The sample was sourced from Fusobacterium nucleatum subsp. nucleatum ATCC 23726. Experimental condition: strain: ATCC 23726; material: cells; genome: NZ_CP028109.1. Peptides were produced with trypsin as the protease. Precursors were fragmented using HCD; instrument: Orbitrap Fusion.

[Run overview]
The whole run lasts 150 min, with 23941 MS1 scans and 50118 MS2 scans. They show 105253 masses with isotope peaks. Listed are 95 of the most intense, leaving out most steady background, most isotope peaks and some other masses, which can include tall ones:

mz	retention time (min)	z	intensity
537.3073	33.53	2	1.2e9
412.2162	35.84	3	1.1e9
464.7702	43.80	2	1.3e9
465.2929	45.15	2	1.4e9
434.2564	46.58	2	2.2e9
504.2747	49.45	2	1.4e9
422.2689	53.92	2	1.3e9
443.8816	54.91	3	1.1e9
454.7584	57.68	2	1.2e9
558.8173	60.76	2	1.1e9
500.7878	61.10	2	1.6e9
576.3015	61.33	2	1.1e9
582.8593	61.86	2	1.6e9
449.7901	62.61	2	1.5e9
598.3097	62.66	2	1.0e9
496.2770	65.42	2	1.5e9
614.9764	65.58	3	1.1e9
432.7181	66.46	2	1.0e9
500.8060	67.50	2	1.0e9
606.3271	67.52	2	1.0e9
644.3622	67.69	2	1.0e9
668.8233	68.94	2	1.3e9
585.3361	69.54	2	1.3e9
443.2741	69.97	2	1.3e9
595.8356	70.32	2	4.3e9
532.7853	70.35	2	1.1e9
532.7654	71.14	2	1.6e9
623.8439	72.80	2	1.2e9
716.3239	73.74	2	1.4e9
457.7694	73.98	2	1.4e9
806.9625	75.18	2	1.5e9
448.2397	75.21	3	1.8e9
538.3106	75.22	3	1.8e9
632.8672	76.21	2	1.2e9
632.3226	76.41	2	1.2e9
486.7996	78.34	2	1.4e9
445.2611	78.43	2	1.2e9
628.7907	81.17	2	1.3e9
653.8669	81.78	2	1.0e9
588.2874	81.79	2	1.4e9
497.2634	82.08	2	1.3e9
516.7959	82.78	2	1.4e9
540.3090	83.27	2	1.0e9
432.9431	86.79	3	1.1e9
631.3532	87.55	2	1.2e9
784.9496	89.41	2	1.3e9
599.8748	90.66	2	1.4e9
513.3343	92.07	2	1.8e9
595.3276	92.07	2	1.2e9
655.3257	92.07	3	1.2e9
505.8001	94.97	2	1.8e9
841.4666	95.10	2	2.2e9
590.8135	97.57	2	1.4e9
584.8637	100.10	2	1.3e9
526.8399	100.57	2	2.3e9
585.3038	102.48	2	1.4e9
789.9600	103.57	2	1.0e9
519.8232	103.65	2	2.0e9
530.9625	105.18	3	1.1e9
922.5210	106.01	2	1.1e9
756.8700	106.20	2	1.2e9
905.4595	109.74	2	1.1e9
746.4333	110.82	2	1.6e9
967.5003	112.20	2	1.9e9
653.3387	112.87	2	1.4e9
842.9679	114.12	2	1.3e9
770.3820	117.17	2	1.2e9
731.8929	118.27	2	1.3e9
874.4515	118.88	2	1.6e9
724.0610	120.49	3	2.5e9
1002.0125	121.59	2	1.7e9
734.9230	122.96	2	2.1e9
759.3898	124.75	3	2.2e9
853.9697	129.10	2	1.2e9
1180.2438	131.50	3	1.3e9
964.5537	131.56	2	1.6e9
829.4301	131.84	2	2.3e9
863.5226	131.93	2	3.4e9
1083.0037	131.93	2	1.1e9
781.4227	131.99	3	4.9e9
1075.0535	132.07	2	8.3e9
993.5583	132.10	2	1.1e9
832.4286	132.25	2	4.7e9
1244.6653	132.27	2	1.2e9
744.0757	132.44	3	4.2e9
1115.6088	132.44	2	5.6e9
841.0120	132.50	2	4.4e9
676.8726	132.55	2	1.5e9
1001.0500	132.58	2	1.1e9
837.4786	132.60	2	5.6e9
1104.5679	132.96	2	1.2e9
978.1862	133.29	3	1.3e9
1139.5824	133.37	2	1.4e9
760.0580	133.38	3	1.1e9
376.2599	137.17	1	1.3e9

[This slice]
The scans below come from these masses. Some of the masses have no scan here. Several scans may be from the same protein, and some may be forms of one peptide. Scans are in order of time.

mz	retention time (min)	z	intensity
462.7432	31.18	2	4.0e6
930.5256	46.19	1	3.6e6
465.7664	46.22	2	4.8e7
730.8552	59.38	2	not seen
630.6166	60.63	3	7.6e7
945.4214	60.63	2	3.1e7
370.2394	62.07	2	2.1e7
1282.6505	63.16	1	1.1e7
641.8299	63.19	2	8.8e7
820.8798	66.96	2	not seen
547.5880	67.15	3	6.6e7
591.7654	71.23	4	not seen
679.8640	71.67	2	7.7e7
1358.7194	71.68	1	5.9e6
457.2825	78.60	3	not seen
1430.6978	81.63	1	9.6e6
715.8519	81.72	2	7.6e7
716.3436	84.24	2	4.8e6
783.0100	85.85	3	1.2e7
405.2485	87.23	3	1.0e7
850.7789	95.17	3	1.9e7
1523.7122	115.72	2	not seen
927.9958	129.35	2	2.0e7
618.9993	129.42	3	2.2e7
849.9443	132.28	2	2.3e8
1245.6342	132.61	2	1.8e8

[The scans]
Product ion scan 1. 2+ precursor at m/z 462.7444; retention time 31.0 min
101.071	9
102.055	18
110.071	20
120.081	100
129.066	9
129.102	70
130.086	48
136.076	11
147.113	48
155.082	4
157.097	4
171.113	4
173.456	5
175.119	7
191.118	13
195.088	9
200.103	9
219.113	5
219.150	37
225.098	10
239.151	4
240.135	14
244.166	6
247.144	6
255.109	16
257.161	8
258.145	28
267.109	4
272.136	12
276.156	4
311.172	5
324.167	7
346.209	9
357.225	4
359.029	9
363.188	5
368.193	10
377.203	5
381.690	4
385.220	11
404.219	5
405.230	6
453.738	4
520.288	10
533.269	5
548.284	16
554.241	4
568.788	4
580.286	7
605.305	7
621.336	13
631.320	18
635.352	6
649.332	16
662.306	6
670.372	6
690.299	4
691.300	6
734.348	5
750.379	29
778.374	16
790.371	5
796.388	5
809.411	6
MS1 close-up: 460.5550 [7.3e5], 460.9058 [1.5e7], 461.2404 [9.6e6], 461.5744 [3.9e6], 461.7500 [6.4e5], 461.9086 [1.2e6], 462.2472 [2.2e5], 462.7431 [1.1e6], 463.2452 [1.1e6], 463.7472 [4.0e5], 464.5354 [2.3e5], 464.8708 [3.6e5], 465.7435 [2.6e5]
Peptide: DRLYTEK
Certainty: 0.99
From: Isoleucine--tRNA ligase (ileS, Q8RH47)
Peaks accounted for: 102.055 -> E immonium, 129.102 -> y_1-H2O+, 130.086 -> y_1-NH3+, 136.076 -> Y immonium, 147.113 -> y_1+, 255.109 -> b_2-NH3+, 258.145 -> y_2-H2O+, 272.136 -> b_2+, 276.156 -> y_2+, 357.225 -> a_3+, 368.193 -> b_3-NH3+, 377.203 -> y_3+, 385.220 -> b_3+, 405.230 -> y_6++, 453.738 -> precursor-H2O++, 520.288 -> a_4+, 548.284 -> b_4+, 621.336 -> a_5+, 631.320 -> b_5-H2O+, 649.332 -> b_5+, 750.379 -> a_6+, 778.374 -> b_6+

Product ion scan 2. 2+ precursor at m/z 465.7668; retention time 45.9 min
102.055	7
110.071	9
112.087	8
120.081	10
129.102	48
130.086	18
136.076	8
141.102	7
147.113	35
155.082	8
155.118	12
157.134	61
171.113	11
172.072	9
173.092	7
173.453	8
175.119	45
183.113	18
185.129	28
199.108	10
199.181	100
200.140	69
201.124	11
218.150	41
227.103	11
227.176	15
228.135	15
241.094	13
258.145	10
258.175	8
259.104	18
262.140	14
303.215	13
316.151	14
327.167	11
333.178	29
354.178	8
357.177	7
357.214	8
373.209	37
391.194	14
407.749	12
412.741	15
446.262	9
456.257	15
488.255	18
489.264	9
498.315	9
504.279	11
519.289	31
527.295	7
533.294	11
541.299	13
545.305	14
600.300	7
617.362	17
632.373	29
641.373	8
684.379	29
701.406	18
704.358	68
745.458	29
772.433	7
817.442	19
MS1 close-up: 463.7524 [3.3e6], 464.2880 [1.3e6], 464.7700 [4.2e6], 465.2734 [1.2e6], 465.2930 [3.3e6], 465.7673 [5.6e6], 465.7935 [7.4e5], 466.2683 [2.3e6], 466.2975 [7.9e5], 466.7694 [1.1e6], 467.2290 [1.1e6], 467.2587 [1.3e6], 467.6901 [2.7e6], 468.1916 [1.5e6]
Peptide: IIGNSLDAK
Certainty: 0.99
From: Isoleucine--tRNA ligase (ileS, Q8RH47)
Peaks accounted for: 129.102 -> y_1-H2O+, 130.086 -> y_1-NH3+, 147.113 -> y_1+, 199.181 -> a_2+, 200.140 -> y_2-H2O+, 201.124 -> y_2-NH3+, 218.150 -> y_2+, 227.176 -> b_2+, 241.094 -> int. GNS-H2O, 258.145 -> y_5-H2O++, 259.104 -> int. GNS, 316.151 -> y_3-NH3+, 333.178 -> y_3+, 446.262 -> y_4+, 533.294 -> y_5+, 704.358 -> y_7+, 817.442 -> y_8+

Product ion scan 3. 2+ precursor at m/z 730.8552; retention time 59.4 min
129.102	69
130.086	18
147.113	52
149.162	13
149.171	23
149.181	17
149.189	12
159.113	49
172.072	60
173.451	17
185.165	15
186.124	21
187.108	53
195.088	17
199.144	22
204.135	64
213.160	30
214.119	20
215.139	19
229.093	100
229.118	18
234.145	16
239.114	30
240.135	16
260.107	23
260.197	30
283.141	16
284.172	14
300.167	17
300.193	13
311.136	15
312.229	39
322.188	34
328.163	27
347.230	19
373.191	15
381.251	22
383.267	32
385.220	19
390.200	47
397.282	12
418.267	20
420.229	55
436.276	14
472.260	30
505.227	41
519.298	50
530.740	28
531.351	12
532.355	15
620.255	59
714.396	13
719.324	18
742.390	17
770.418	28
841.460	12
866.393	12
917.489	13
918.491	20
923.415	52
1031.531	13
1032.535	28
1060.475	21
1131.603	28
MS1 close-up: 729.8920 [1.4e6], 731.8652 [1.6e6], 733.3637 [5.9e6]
Peptide: SVLTHGFVN[+0.9840]DGEGK
Certainty: 0.99
From: Isoleucine--tRNA ligase (ileS, Q8RH47)
Peaks accounted for: 129.102 -> y_1-H2O+, 130.086 -> y_1-NH3+, 147.113 -> y_1+, 159.113 -> a_2+, 186.124 -> y_2-H2O+, 187.108 -> b_2+, 204.135 -> y_2+, 300.193 -> b_3+, 390.200 -> y_4+, 505.227 -> y_5+, 530.740 -> y_10++, 620.255 -> y_6+, 714.396 -> a_7+, 719.324 -> y_7+, 742.390 -> b_7+, 841.460 -> b_8+, 866.393 -> y_8+, 923.415 -> y_9+, 1060.475 -> y_10+

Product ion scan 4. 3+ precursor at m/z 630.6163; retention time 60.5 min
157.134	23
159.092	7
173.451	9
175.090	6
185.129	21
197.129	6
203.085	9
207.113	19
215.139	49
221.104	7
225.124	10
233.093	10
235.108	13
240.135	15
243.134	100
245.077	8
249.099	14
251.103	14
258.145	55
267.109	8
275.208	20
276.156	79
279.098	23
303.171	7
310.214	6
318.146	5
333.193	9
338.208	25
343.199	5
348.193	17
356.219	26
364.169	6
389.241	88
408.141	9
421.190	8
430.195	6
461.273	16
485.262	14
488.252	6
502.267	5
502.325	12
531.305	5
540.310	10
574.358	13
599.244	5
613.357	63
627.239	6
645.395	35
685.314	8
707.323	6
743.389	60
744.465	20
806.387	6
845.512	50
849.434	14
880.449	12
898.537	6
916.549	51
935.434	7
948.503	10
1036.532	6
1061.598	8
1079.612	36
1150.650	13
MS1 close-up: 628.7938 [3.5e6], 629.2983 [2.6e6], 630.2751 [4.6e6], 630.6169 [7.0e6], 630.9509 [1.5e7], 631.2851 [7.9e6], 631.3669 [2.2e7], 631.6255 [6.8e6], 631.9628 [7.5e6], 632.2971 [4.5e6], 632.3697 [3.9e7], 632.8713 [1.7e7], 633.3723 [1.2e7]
Peptide: YDELGTDSEHPTLC[+57.0215]PR
Certainty: 0.90
From: Isoleucine--tRNA ligase (ileS, Q8RH47)
Peaks accounted for: 251.103 -> a_2+, 279.098 -> b_2+, 408.141 -> b_3+, 685.314 -> y_12++, 743.389 -> y_6+, 880.449 -> y_7+

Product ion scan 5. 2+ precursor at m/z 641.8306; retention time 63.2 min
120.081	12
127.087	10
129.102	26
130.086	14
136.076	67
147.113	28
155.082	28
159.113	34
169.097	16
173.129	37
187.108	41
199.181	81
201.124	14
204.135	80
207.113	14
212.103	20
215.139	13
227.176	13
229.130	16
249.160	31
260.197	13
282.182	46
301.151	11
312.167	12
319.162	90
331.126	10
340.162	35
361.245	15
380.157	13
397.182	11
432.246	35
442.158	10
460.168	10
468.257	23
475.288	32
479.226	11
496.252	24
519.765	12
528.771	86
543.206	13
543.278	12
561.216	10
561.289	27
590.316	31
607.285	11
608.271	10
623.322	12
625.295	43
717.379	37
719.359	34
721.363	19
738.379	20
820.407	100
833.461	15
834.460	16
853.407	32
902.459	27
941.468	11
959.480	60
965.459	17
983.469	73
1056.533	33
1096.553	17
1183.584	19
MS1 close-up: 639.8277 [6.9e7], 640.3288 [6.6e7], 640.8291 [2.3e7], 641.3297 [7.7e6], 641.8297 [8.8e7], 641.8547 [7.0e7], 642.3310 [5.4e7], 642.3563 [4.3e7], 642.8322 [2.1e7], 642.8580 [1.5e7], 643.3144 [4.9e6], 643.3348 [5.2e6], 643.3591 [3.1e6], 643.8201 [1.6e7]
Peptide: VSLYTEDNTLK
Certainty: 0.99
From: Isoleucine--tRNA ligase (ileS, Q8RH47)
Peaks accounted for: 129.102 -> y_1-H2O+, 130.086 -> y_1-NH3+, 136.076 -> Y immonium, 147.113 -> y_1+, 159.113 -> a_2+, 169.097 -> b_2-H2O+, 187.108 -> b_2+, 260.197 -> y_2+, 282.182 -> b_3-H2O+, 331.126 -> int. DNT, 361.245 -> y_3+, 460.168 -> int. TEDN, 475.288 -> y_4+, 590.316 -> y_5+, 719.359 -> y_6+, 820.407 -> y_7+, 965.459 -> y_8-H2O+, 983.469 -> y_8+, 1096.553 -> y_9+, 1183.584 -> y_10+

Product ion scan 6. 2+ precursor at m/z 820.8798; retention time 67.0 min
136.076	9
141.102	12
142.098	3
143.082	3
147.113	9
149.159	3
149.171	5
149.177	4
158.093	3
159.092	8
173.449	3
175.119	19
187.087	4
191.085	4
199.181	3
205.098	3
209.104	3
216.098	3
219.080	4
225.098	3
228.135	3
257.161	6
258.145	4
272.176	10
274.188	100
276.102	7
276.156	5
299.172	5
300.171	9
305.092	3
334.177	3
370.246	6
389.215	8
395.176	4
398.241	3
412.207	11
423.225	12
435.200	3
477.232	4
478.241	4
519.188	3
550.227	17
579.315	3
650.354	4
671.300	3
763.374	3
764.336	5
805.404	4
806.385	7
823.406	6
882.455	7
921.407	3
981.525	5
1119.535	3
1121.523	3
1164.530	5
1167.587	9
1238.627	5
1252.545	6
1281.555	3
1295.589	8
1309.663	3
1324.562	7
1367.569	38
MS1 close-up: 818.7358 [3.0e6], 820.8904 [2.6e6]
Peptide: LWC[+57.0215]GSVDYRDDVR
Certainty: 0.99
From: Isoleucine--tRNA ligase (ileS, Q8RH47)
Peaks accounted for: 136.076 -> Y immonium, 158.093 -> y_1-NH3+, 159.092 -> W immonium, 175.119 -> y_1+, 257.161 -> y_2-NH3+, 272.176 -> a_2+, 274.188 -> y_2+, 300.171 -> b_2+, 305.092 -> int. C[+57.0215]GS, 389.215 -> y_3+, 412.207 -> y_6++, 435.200 -> int. DYR, 550.227 -> int. DYRD, 671.300 -> y_11++, 764.336 -> y_12++, 805.404 -> y_6-H2O+, 806.385 -> y_6-NH3+, 823.406 -> y_6+, 921.407 -> y_7-NH3+, 1164.530 -> y_10-NH3+, 1252.545 -> b_10+, 1324.562 -> y_11-NH3+, 1367.569 -> b_11+

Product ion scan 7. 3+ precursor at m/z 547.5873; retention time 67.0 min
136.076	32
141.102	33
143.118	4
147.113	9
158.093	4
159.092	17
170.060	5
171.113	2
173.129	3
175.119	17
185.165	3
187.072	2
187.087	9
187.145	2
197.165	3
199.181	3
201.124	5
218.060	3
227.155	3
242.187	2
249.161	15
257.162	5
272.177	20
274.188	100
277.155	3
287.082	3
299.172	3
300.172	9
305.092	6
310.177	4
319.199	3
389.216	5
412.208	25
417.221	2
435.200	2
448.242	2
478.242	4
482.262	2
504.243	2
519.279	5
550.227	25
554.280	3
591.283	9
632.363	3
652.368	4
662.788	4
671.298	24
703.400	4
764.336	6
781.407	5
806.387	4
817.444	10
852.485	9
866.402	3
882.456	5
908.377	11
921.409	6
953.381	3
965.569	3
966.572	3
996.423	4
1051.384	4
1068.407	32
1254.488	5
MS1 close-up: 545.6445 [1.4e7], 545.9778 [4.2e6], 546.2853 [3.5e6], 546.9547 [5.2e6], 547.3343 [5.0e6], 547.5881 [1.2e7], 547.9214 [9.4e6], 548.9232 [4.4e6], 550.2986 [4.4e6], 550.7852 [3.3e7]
Same neutral mass as scan 6, at another charge and at about the same time. Recurring here: that scan's b_2+, y_1+, y_2+, y_3+, y_6++, y_11++ and y_12++.
Peptide: LWC[+57.0215]GSVDYRDDVR
Certainty: 0.99
From: Isoleucine--tRNA ligase (ileS, Q8RH47)
Peaks accounted for: 136.076 -> Y immonium, 158.093 -> y_1-NH3+, 159.092 -> W immonium, 175.119 -> y_1+, 218.060 -> int. C[+57.0215]G, 257.162 -> y_2-NH3+, 272.177 -> a_2+, 274.188 -> y_2+, 287.082 -> int. C[+57.0215]GS-H2O, 300.172 -> b_2+, 305.092 -> int. C[+57.0215]GS, 389.216 -> y_3+, 412.208 -> y_6++, 435.200 -> int. DYR, 504.243 -> y_4+, 550.227 -> int. DYRD, 591.283 -> y_10++, 662.788 -> y_11-NH3++, 671.298 -> y_11++, 764.336 -> y_12++, 806.387 -> y_6-NH3+, 921.409 -> y_7-NH3+
Further peaks fit a co-eluting peptide: YLNALAEATK, 2+, precursor 547.30. Ions: 147.113 -> y_1+, 277.155 -> b_2+, 319.199 -> y_3+, 448.242 -> y_4+, 519.279 -> y_5+, 632.363 -> y_6+, 703.400 -> y_7+, 817.444 -> y_8+

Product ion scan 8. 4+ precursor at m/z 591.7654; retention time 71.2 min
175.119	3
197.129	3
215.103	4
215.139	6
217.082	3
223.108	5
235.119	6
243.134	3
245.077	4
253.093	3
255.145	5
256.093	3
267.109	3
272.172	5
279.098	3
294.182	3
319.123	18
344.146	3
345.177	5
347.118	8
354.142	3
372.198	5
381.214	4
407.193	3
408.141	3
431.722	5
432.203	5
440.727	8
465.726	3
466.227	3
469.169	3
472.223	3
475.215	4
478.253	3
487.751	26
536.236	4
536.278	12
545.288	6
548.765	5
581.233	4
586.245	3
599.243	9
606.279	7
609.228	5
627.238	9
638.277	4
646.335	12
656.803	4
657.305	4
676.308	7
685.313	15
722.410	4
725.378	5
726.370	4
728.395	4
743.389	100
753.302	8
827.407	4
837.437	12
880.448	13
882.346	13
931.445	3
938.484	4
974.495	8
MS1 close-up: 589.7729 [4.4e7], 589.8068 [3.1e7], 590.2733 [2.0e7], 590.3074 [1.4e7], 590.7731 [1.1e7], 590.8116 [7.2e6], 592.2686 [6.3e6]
Compared with scan 4, the neutral mass is about 474.21 Da heavier. The peaks in common include that scan's y_6+, y_7+ and y_12++. Moved by the same mass: that scan's b_2+ to 753.302 (b_5+ here), b_3+ to 882.346 (b_6+ here).
Peptide: C[+57.0215]WKYDELGTDSEHPTLC[+57.0215]PR
Certainty: 0.99
From: Isoleucine--tRNA ligase (ileS, Q8RH47)
Peaks accounted for: 175.119 -> y_1+, 197.129 -> int. TL-H2O, 215.139 -> int. TL, 217.082 -> int. TD, 235.119 -> int. HP, 243.134 -> int. EL, 245.077 -> int. DE, 255.145 -> y_2-NH3+, 267.109 -> int. EH, 272.172 -> y_2+, 279.098 -> int. YD, 319.123 -> a_2+, 347.118 -> b_2+, 354.142 -> int. SEH, 372.198 -> y_6++, 407.193 -> int. KYD, 408.141 -> int. YDE, 431.722 -> y_7-H2O++, 432.203 -> y_3+, 440.727 -> y_7++, 469.169 -> int. DSEH, 472.223 -> int. PTLC[+57.0215], 475.215 -> b_3+, 536.236 -> int. KYDE, 545.288 -> y_4+, 548.765 -> y_9++, 606.279 -> y_10++, 638.277 -> b_4+, 646.335 -> y_5+, 656.803 -> y_11++, 657.305 -> y_11++ iso1, 676.308 -> y_12-H2O++, 685.313 -> y_12++, 725.378 -> y_6-H2O+, 743.389 -> y_6+, 753.302 -> b_5+, 880.448 -> y_7+, 882.346 -> b_6+

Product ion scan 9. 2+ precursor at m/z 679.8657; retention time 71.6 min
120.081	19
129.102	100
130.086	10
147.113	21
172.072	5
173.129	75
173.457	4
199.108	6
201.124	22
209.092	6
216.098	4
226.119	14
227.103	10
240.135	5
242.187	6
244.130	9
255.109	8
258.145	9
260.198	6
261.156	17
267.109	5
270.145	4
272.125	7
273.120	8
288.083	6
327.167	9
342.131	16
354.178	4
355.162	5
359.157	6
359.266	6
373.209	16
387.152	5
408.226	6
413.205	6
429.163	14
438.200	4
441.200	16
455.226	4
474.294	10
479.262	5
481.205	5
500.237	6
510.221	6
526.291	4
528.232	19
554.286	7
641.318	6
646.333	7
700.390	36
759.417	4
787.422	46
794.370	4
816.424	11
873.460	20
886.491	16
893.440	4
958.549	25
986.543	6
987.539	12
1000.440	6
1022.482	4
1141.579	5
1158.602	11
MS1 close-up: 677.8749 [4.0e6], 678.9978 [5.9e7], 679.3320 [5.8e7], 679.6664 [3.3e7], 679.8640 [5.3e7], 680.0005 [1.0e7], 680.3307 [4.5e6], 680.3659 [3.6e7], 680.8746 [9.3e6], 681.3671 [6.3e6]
Peptide: SLGNTVSPEDVIK
Certainty: 0.99
From: Isoleucine--tRNA ligase (ileS, Q8RH47)
Peaks accounted for: 129.102 -> y_1-H2O+, 130.086 -> y_1-NH3+, 147.113 -> y_1+, 172.072 -> int. GN, 173.129 -> a_2+, 199.108 -> int. PE-CO, 201.124 -> b_2+, 209.092 -> int. PE-H2O, 216.098 -> int. NT, 227.103 -> int. PE, 240.135 -> b_3-H2O+, 242.187 -> y_2-H2O+, 255.109 -> int. GNT-H2O, 258.145 -> b_3+, 260.198 -> y_2+, 273.120 -> int. GNT, 342.131 -> int. PED, 354.178 -> b_4-H2O+, 355.162 -> b_4-NH3+, 359.266 -> y_3+, 413.205 -> int. VSPE, 429.163 -> int. SPED, 441.200 -> int. PEDV, 455.226 -> b_5-H2O+, 474.294 -> y_4+, 554.286 -> int. PEDVI, 700.390 -> y_6+, 787.422 -> y_7+, 886.491 -> y_8+, 987.539 -> y_9+, 1141.579 -> y_11-NH3+, 1158.602 -> y_11+

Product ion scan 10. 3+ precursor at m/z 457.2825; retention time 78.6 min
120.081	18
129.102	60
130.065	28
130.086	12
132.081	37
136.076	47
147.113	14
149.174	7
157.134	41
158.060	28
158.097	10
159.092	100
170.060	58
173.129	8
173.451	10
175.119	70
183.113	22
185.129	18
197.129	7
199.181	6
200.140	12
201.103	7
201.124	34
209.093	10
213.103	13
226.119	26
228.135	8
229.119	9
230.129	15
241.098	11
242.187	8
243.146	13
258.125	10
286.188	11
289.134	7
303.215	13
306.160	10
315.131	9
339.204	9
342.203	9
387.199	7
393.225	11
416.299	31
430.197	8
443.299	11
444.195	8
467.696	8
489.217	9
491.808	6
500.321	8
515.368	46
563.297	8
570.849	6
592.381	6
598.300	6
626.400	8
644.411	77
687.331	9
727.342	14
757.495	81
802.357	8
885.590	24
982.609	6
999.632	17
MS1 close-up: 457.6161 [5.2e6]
Peptide: WALNKLEVLKR
Certainty: 0.99
From: Isoleucine--tRNA ligase (ileS, Q8RH47)
Peaks accounted for: 157.134 -> int. AL-CO, 159.092 -> W immonium, 175.119 -> y_1+, 185.129 -> int. AL, 200.140 -> y_3-NH3++, 201.124 -> int. EV-CO, 228.135 -> int. LN, 229.119 -> int. EV, 230.129 -> a_2+, 242.187 -> int. KL, 243.146 -> int. NK, 258.125 -> b_2+, 286.188 -> y_2-NH3+, 303.215 -> y_2+, 342.203 -> int. LEV, 416.299 -> y_3+, 443.299 -> y_7++, 491.808 -> y_8-NH3++, 500.321 -> y_8++, 515.368 -> y_4+, 592.381 -> y_10++, 626.400 -> y_5-H2O+, 644.411 -> y_5+, 757.495 -> y_6+, 885.590 -> y_7+, 982.609 -> y_8-NH3+, 999.632 -> y_8+

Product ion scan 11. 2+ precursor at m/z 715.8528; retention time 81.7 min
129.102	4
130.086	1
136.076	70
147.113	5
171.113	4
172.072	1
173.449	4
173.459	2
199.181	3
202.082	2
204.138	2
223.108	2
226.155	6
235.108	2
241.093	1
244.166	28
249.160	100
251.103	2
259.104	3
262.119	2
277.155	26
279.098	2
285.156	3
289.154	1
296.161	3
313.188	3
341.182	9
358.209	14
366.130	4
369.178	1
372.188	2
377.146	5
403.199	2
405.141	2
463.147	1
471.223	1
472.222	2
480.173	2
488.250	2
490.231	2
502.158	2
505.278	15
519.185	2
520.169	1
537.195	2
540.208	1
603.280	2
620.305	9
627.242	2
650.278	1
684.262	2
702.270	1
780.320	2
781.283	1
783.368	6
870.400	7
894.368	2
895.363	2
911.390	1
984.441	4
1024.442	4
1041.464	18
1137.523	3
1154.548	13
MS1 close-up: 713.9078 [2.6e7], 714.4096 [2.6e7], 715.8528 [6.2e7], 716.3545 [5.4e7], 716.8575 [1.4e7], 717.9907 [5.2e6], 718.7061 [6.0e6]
Peptide: YILGNSYDFNPK
Certainty: 0.99
From: Isoleucine--tRNA ligase (ileS, Q8RH47)
Peaks accounted for: 129.102 -> y_1-H2O+, 130.086 -> y_1-NH3+, 136.076 -> Y immonium, 147.113 -> y_1+, 171.113 -> int. LG, 172.072 -> int. GN, 202.082 -> int. NS, 223.108 -> int. SY-CO, 226.155 -> y_2-H2O+, 241.093 -> int. GNS-H2O, 244.166 -> y_2+, 249.160 -> a_2+, 251.103 -> int. SY, 259.104 -> int. GNS, 262.119 -> int. FN, 277.155 -> b_2+, 279.098 -> int. YD, 285.156 -> int. LGN, 341.182 -> y_3-NH3+, 358.209 -> y_3+, 366.130 -> int. SYD, 372.188 -> int. LGNS, 377.146 -> int. DFN, 480.173 -> int. NSYD, 488.250 -> y_4-NH3+, 505.278 -> y_4+, 540.208 -> int. YDFN, 603.280 -> y_5-NH3+, 620.305 -> y_5+, 783.368 -> y_6+, 870.400 -> y_7+, 984.441 -> y_8+, 1024.442 -> y_9-NH3+, 1041.464 -> y_9+, 1137.523 -> y_10-NH3+, 1154.548 -> y_10+

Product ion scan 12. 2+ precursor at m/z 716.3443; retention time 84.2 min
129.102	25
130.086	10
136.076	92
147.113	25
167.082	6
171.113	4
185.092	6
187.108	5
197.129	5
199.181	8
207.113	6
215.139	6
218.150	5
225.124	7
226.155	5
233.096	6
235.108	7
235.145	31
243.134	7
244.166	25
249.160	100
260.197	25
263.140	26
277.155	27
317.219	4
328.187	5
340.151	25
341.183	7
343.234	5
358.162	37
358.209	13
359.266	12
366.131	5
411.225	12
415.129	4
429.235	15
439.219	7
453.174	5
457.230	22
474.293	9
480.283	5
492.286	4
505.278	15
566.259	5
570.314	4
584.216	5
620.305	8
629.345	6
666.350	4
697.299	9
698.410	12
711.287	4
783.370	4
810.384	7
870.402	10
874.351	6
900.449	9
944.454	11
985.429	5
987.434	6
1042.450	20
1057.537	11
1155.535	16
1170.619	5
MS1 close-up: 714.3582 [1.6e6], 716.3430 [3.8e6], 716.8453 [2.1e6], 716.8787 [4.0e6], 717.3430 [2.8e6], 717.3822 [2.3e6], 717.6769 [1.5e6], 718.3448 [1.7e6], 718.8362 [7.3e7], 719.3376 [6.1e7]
Compared with scan 11, the neutral mass is about 0.98 Da heavier. The peaks in common include scan 11's b_2+, y_1+, y_2+, y_3+, y_4+, y_5+, y_6+ and y_7+. Shifted by that mass: scan 11's y_8+ to 985.429, y_9+ to 1042.450, y_10+ to 1155.535.
Peptide: YILGN[+0.9840]SYDFNPK
Certainty: 0.99
From: Isoleucine--tRNA ligase (ileS, Q8RH47)
Peaks accounted for: 129.102 -> y_1-H2O+, 130.086 -> y_1-NH3+, 136.076 -> Y immonium, 147.113 -> y_1+, 171.113 -> int. LG, 226.155 -> y_2-H2O+, 244.166 -> y_2+, 249.160 -> a_2+, 277.155 -> b_2+, 341.183 -> y_3-NH3+, 358.209 -> y_3+, 366.131 -> int. N[+0.9840]SY, 505.278 -> y_4+, 620.305 -> y_5+, 783.370 -> y_6+, 870.402 -> y_7+, 985.429 -> y_8+, 1042.450 -> y_9+, 1155.535 -> y_10+

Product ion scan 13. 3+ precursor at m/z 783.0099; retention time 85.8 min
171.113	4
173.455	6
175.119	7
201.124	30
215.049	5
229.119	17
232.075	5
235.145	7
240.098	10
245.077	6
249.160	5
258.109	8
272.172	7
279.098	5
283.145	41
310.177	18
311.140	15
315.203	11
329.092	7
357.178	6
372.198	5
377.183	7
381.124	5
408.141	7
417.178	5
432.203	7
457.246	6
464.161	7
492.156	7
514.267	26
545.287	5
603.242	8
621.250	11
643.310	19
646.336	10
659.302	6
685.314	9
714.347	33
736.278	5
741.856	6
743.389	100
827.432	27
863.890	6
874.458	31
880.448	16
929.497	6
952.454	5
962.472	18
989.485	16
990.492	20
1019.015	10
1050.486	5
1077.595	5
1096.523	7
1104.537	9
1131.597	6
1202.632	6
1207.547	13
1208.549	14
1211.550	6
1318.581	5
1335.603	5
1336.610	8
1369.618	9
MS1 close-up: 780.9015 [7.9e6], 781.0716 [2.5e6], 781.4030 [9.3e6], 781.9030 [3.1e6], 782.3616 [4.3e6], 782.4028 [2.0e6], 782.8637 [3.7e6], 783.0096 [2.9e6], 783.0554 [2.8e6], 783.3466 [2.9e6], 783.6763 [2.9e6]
Relative to scan 8, the neutral mass is about 17.02 Da lighter. Shared peaks include that scan's y_2+, y_3+, y_4+, y_5+, y_6+, y_6++, y_7+ and y_12++. Shifted by that mass: that scan's b_4+ to 621.250, b_5+ to 736.278.
Peptide: C[+39.9949]WKYDELGTDSEHPTLC[+57.0215]PR
Certainty: 0.70
From: Isoleucine--tRNA ligase (ileS, Q8RH47), if the peptide is right
Peaks accounted for: 175.119 -> y_1+, 272.172 -> y_2+, 372.198 -> y_6++, 408.141 -> int. YDE, 432.203 -> y_3+, 545.287 -> y_4+, 603.242 -> b_4-H2O+, 621.250 -> b_4+, 646.336 -> y_5+, 685.314 -> y_12++, 736.278 -> b_5+, 741.856 -> y_13++, 743.389 -> y_6+, 863.890 -> y_15++, 880.448 -> y_7+, 1096.523 -> y_9+, 1211.550 -> y_10+, 1369.618 -> y_12+

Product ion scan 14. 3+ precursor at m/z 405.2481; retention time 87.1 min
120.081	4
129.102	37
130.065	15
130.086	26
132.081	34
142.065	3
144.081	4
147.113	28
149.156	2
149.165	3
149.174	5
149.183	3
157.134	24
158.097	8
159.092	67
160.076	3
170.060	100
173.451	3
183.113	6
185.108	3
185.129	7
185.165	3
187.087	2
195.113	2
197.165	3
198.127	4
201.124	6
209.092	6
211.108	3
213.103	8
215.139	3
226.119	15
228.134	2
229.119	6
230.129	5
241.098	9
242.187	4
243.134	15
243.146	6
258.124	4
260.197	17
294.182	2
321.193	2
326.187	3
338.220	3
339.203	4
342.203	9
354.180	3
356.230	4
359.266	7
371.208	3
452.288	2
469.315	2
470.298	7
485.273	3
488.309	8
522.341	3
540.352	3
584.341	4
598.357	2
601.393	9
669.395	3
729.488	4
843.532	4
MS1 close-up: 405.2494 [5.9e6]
Compared with scan 10, this peptide measures about 156.10 Da lighter. Recurring here: that scan's b_2+. Moved by the same mass: scan 10's y_2+ to 147.113 (y_1+ here), y_3+ to 260.197 (y_2+ here), y_4+ to 359.266 (y_3+ here), y_5+ to 488.309 (y_4+ here), y_6+ to 601.393 (y_5+ here).
Peptide: WALNKLEVLK
Certainty: 0.99
From: Isoleucine--tRNA ligase (ileS, Q8RH47)
Peaks accounted for: 129.102 -> y_1-H2O+, 130.086 -> y_1-NH3+, 147.113 -> y_1+, 159.092 -> W immonium, 230.129 -> a_2+, 242.187 -> y_2-H2O+, 258.124 -> b_2+, 260.197 -> y_2+, 342.203 -> int. LEV, 356.230 -> int. LNK, 359.266 -> y_3+, 371.208 -> b_3+, 469.315 -> int. LNKL, 470.298 -> y_4-H2O+, 485.273 -> int. NKLE, 488.309 -> y_4+, 601.393 -> y_5+, 729.488 -> y_6+, 843.532 -> y_7+

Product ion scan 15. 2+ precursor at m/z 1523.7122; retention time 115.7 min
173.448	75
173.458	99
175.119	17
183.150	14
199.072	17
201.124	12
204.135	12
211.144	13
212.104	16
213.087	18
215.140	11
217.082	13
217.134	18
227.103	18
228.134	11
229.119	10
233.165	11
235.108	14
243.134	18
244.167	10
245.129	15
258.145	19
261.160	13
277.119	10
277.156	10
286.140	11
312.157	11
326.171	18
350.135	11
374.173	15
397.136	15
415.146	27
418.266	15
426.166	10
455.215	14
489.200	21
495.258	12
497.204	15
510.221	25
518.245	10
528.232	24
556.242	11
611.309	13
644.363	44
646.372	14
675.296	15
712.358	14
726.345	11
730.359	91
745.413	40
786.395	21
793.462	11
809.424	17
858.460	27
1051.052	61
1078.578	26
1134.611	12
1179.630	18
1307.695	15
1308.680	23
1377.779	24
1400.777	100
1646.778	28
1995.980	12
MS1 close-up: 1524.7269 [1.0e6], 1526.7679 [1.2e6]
Peptide: ESESIFLADWYVNNDEYLKPELDEK
Certainty: 0.60
From: Isoleucine--tRNA ligase (ileS, Q8RH47), if the peptide is right
Peaks accounted for: 199.072 -> b_2-H2O+, 217.082 -> b_2+, 258.145 -> y_2-H2O+, 415.146 -> b_4-H2O+, 528.232 -> b_5-H2O+, 675.296 -> b_6-H2O+, 712.358 -> y_6-H2O+, 730.359 -> y_6+, 858.460 -> y_7+, 1134.611 -> y_9+

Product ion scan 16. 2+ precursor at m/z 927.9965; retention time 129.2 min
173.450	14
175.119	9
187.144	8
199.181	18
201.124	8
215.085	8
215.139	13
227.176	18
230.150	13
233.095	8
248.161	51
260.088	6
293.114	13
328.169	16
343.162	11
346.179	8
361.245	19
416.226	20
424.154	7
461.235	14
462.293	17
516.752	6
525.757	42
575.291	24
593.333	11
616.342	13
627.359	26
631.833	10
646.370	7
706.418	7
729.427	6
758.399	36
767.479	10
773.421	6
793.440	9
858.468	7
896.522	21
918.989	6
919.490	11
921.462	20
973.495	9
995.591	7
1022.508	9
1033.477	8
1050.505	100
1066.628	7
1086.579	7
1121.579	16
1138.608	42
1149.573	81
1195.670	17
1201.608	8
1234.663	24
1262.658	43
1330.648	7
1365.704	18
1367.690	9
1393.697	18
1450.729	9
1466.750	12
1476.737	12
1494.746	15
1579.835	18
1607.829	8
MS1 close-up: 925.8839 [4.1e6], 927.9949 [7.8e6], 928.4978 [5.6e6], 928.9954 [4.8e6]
Peptide: RAAQTVMYEVLMTLTK
Certainty: 0.99
From: Isoleucine--tRNA ligase (ileS, Q8RH47)
Peaks accounted for: 187.144 -> int. TL-CO, 201.124 -> int. TV, 215.085 -> int. MT-H2O, 215.139 -> int. TL, 230.150 -> y_2-H2O+, 233.095 -> int. MT, 248.161 -> y_2+, 293.114 -> int. YE, 328.169 -> int. LMT-H2O, 346.179 -> int. LMT, 361.245 -> y_3+, 424.154 -> int. MYE, 461.235 -> b_8++, 462.293 -> y_4+, 516.752 -> b_9-H2O++, 525.757 -> b_9++, 575.291 -> b_10++, 593.333 -> y_5+, 627.359 -> b_6+, 631.833 -> b_11++, 706.418 -> y_6+, 758.399 -> b_7+, 918.989 -> precursor-H2O++, 919.490 -> precursor-NH3++, 921.462 -> b_8+, 1022.508 -> a_9+, 1033.477 -> b_9-NH3+, 1050.505 -> b_9+, 1121.579 -> a_10+, 1149.573 -> b_10+, 1234.663 -> a_11+, 1262.658 -> b_11+, 1365.704 -> a_12+, 1393.697 -> b_12+, 1466.750 -> a_13+, 1476.737 -> b_13-H2O+, 1494.746 -> b_13+, 1579.835 -> a_14+, 1607.829 -> b_14+

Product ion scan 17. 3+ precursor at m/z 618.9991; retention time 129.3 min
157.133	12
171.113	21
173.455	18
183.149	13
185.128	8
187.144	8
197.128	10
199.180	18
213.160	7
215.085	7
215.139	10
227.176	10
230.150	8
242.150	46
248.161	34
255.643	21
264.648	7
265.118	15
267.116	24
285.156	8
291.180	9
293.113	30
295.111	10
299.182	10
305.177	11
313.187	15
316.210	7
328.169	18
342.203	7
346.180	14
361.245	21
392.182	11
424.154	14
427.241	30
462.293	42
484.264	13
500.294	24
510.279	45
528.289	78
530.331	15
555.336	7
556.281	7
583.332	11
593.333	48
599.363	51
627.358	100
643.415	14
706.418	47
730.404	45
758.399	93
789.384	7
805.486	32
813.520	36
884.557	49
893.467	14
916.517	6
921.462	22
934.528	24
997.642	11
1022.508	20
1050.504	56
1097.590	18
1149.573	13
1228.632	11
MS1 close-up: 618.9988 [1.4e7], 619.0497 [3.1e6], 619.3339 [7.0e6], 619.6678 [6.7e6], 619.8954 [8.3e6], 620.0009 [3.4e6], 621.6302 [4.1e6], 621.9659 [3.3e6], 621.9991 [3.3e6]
The same neutral mass as scan 16, at another charge and at about the same time. The peaks in common include scan 16's b_8+, b_9+, b_10+, y_2+, y_3+, y_4+, y_5+ and y_6+.
Peptide: RAAQTVMYEVLMTLTK
Certainty: 0.99
From: Isoleucine--tRNA ligase (ileS, Q8RH47)
Peaks accounted for: 187.144 -> int. TL-CO, 197.128 -> int. TL-H2O, 213.160 -> int. VL, 215.139 -> int. TL, 230.150 -> y_2-H2O+, 248.161 -> y_2+, 255.643 -> b_5-H2O++, 264.648 -> b_5++, 265.118 -> int. YE-CO, 267.116 -> int. MY-CO, 293.113 -> int. YE, 295.111 -> int. MY, 299.182 -> b_3+, 305.177 -> b_6-H2O++, 328.169 -> int. LMT-H2O, 342.203 -> int. EVL, 346.180 -> int. LMT, 361.245 -> y_3+, 392.182 -> int. YEV, 424.154 -> int. MYE, 427.241 -> b_4+, 462.293 -> y_4+, 500.294 -> a_5+, 510.279 -> b_5-H2O+, 528.289 -> b_5+, 593.333 -> y_5+, 599.363 -> a_6+, 627.358 -> b_6+, 706.418 -> y_6+, 730.404 -> a_7+, 758.399 -> b_7+, 805.486 -> y_7+, 893.467 -> a_8+, 916.517 -> y_8-H2O+, 921.462 -> b_8+, 934.528 -> y_8+, 1022.508 -> a_9+, 1050.504 -> b_9+, 1097.590 -> y_9+, 1149.573 -> b_10+, 1228.632 -> y_10+

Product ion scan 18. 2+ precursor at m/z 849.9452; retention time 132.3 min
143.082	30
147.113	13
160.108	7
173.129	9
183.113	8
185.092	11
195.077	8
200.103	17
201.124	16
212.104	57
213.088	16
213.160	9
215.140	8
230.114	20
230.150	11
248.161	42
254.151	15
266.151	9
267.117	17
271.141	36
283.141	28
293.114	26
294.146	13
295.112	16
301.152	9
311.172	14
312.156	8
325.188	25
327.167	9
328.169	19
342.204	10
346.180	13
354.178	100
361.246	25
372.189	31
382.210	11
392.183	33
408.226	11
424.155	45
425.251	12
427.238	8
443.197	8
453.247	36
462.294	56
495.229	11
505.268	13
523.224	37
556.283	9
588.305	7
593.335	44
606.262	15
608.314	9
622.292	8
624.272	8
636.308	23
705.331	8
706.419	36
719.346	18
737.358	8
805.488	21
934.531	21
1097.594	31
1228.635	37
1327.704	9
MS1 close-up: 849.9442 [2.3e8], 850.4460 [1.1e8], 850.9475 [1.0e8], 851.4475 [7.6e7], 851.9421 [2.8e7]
Against scan 17, the neutral mass is about 156.10 Da lighter. Shared peaks include scan 17's y_3+, y_4+, y_5+, y_6+, y_7+, y_8+, y_9+ and y_10+. Moved by the same mass: scan 17's b_3+ to 143.082 (b_2+ here), b_4+ to 271.141 (b_3+ here), b_5+ to 372.189 (b_4+ here).
Peptide: AAQTVMYEVLMTLTK
Certainty: 0.99
From: Isoleucine--tRNA ligase (ileS, Q8RH47)
Peaks accounted for: 143.082 -> b_2+, 147.113 -> y_1+, 173.129 -> int. TV-CO, 183.113 -> int. TV-H2O, 200.103 -> int. AQ, 201.124 -> int. TV, 212.104 -> int. QT-H2O, 213.160 -> int. VL, 215.140 -> int. TL, 230.114 -> int. QT, 230.150 -> y_2-H2O+, 248.161 -> y_2+, 267.117 -> int. MY-CO, 271.141 -> b_3+, 283.141 -> int. AQT-H2O, 293.114 -> int. YE, 295.112 -> int. MY, 301.152 -> int. AQT, 328.169 -> int. LMT-H2O, 342.204 -> int. EVL, 346.180 -> int. LMT, 354.178 -> b_4-H2O+, 361.246 -> y_3+, 372.189 -> b_4+, 392.183 -> int. YEV, 424.155 -> int. MYE, 453.247 -> b_5-H2O+, 462.294 -> y_4+, 495.229 -> int. TVMY, 505.268 -> int. YEVL, 523.224 -> int. VMYE, 593.335 -> y_5+, 706.419 -> y_6+, 805.488 -> y_7+, 934.531 -> y_8+, 1097.594 -> y_9+, 1228.635 -> y_10+, 1327.704 -> y_11+

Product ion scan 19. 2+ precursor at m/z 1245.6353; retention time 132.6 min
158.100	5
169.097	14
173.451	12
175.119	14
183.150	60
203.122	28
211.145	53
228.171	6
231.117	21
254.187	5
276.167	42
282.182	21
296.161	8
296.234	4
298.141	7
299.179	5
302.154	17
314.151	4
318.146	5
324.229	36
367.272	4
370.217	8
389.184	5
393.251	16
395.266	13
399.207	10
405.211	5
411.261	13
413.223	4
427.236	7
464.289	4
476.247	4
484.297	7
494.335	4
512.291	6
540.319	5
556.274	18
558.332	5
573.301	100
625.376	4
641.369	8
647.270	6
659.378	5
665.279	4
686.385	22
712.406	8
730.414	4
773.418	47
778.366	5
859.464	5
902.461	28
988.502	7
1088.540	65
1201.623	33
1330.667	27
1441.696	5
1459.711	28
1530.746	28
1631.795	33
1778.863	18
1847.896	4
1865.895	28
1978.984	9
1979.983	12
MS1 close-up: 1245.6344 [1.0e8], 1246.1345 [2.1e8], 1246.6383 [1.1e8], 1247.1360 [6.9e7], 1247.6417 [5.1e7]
Peptide: MVAPILSFTAEEIWESLPAETR
Certainty: 0.50
Next best: MVAPILSFTAEEIWESIPAETR (0.50)
I/L variants: identical fragment masses.
From: Isoleucine--tRNA ligase (ileS, Q8RH47)
Peaks accounted for, taking the likeliest candidate: 169.097 -> int. AP, 175.119 -> y_1+, 183.150 -> int. PI-CO, 203.122 -> a_2+, 211.145 -> int. PI, 231.117 -> b_2+, 276.167 -> y_2+, 282.182 -> int. API, 298.141 -> int. PAE, 302.154 -> b_3+, 324.229 -> int. PIL, 395.266 -> int. APIL, 399.207 -> b_4+, 405.211 -> y_3+, 411.261 -> int. PILS, 476.247 -> y_4+, 484.297 -> a_5+, 512.291 -> b_5+, 556.274 -> y_5-NH3+, 558.332 -> int. PILSF, 573.301 -> y_5+, 625.376 -> b_6+, 659.378 -> int. PILSFT, 686.385 -> y_6+, 712.406 -> b_7+, 773.418 -> y_7+, 902.461 -> y_8+, 1088.540 -> y_9+, 1201.623 -> y_10+, 1330.667 -> y_11+, 1441.696 -> y_12-H2O+, 1459.711 -> y_12+, 1530.746 -> y_13+, 1631.795 -> y_14+, 1778.863 -> y_15+, 1847.896 -> y_16-H2O+, 1865.895 -> y_16+, 1978.984 -> y_17+, 1979.983 -> y_17+ iso1

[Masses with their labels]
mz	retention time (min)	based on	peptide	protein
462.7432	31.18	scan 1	DRLYTEK	ileS
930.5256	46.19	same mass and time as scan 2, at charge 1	IIGNSLDAK	ileS
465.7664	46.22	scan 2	IIGNSLDAK	ileS
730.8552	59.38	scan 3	SVLTHGFVN[+0.9840]DGEGK	ileS
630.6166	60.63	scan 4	YDELGTDSEHPTLC[+57.0215]PR	ileS
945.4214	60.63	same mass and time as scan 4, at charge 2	YDELGTDSEHPTLC[+57.0215]PR	ileS
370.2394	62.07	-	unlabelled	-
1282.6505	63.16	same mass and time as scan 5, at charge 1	VSLYTEDNTLK	ileS
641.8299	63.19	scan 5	VSLYTEDNTLK	ileS
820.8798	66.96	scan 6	LWC[+57.0215]GSVDYRDDVR	ileS
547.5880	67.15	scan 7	LWC[+57.0215]GSVDYRDDVR	ileS
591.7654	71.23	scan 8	C[+57.0215]WKYDELGTDSEHPTLC[+57.0215]PR	ileS
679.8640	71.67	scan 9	SLGNTVSPEDVIK	ileS
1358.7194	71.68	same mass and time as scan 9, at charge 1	SLGNTVSPEDVIK	ileS
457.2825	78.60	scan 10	WALNKLEVLKR	ileS
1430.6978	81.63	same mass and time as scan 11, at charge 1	YILGNSYDFNPK	ileS
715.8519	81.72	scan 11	YILGNSYDFNPK	ileS
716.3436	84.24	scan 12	YILGN[+0.9840]SYDFNPK	ileS
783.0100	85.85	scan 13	C[+39.9949]WKYDELGTDSEHPTLC[+57.0215]PR (uncertain)	ileS, if the peptide is right
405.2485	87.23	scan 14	WALNKLEVLK	ileS
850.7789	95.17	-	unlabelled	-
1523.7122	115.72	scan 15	ESESIFLADWYVNNDEYLKPELDEK (uncertain)	ileS, if the peptide is right
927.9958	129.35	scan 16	RAAQTVMYEVLMTLTK	ileS
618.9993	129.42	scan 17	RAAQTVMYEVLMTLTK	ileS
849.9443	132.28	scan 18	AAQTVMYEVLMTLTK	ileS
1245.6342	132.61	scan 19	MVAPILSFTAEEIWESLPAETR (I or L uncertain)	ileS

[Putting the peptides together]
- Scans 1, 2, 3, 4, 5, 6, 7, 8, 9, 10, 11, 12, 14, 16, 17, 18 and 19: 14 peptides of Isoleucine--tRNA ligase (ileS, Q8RH47). These scans cover residues 592-605, 610-622, 631-643, 665-676, 691-701, 737-743, 750-787, 837-856 and 909-927 of its 933 residues. Scans 13 and 15 may belong here too.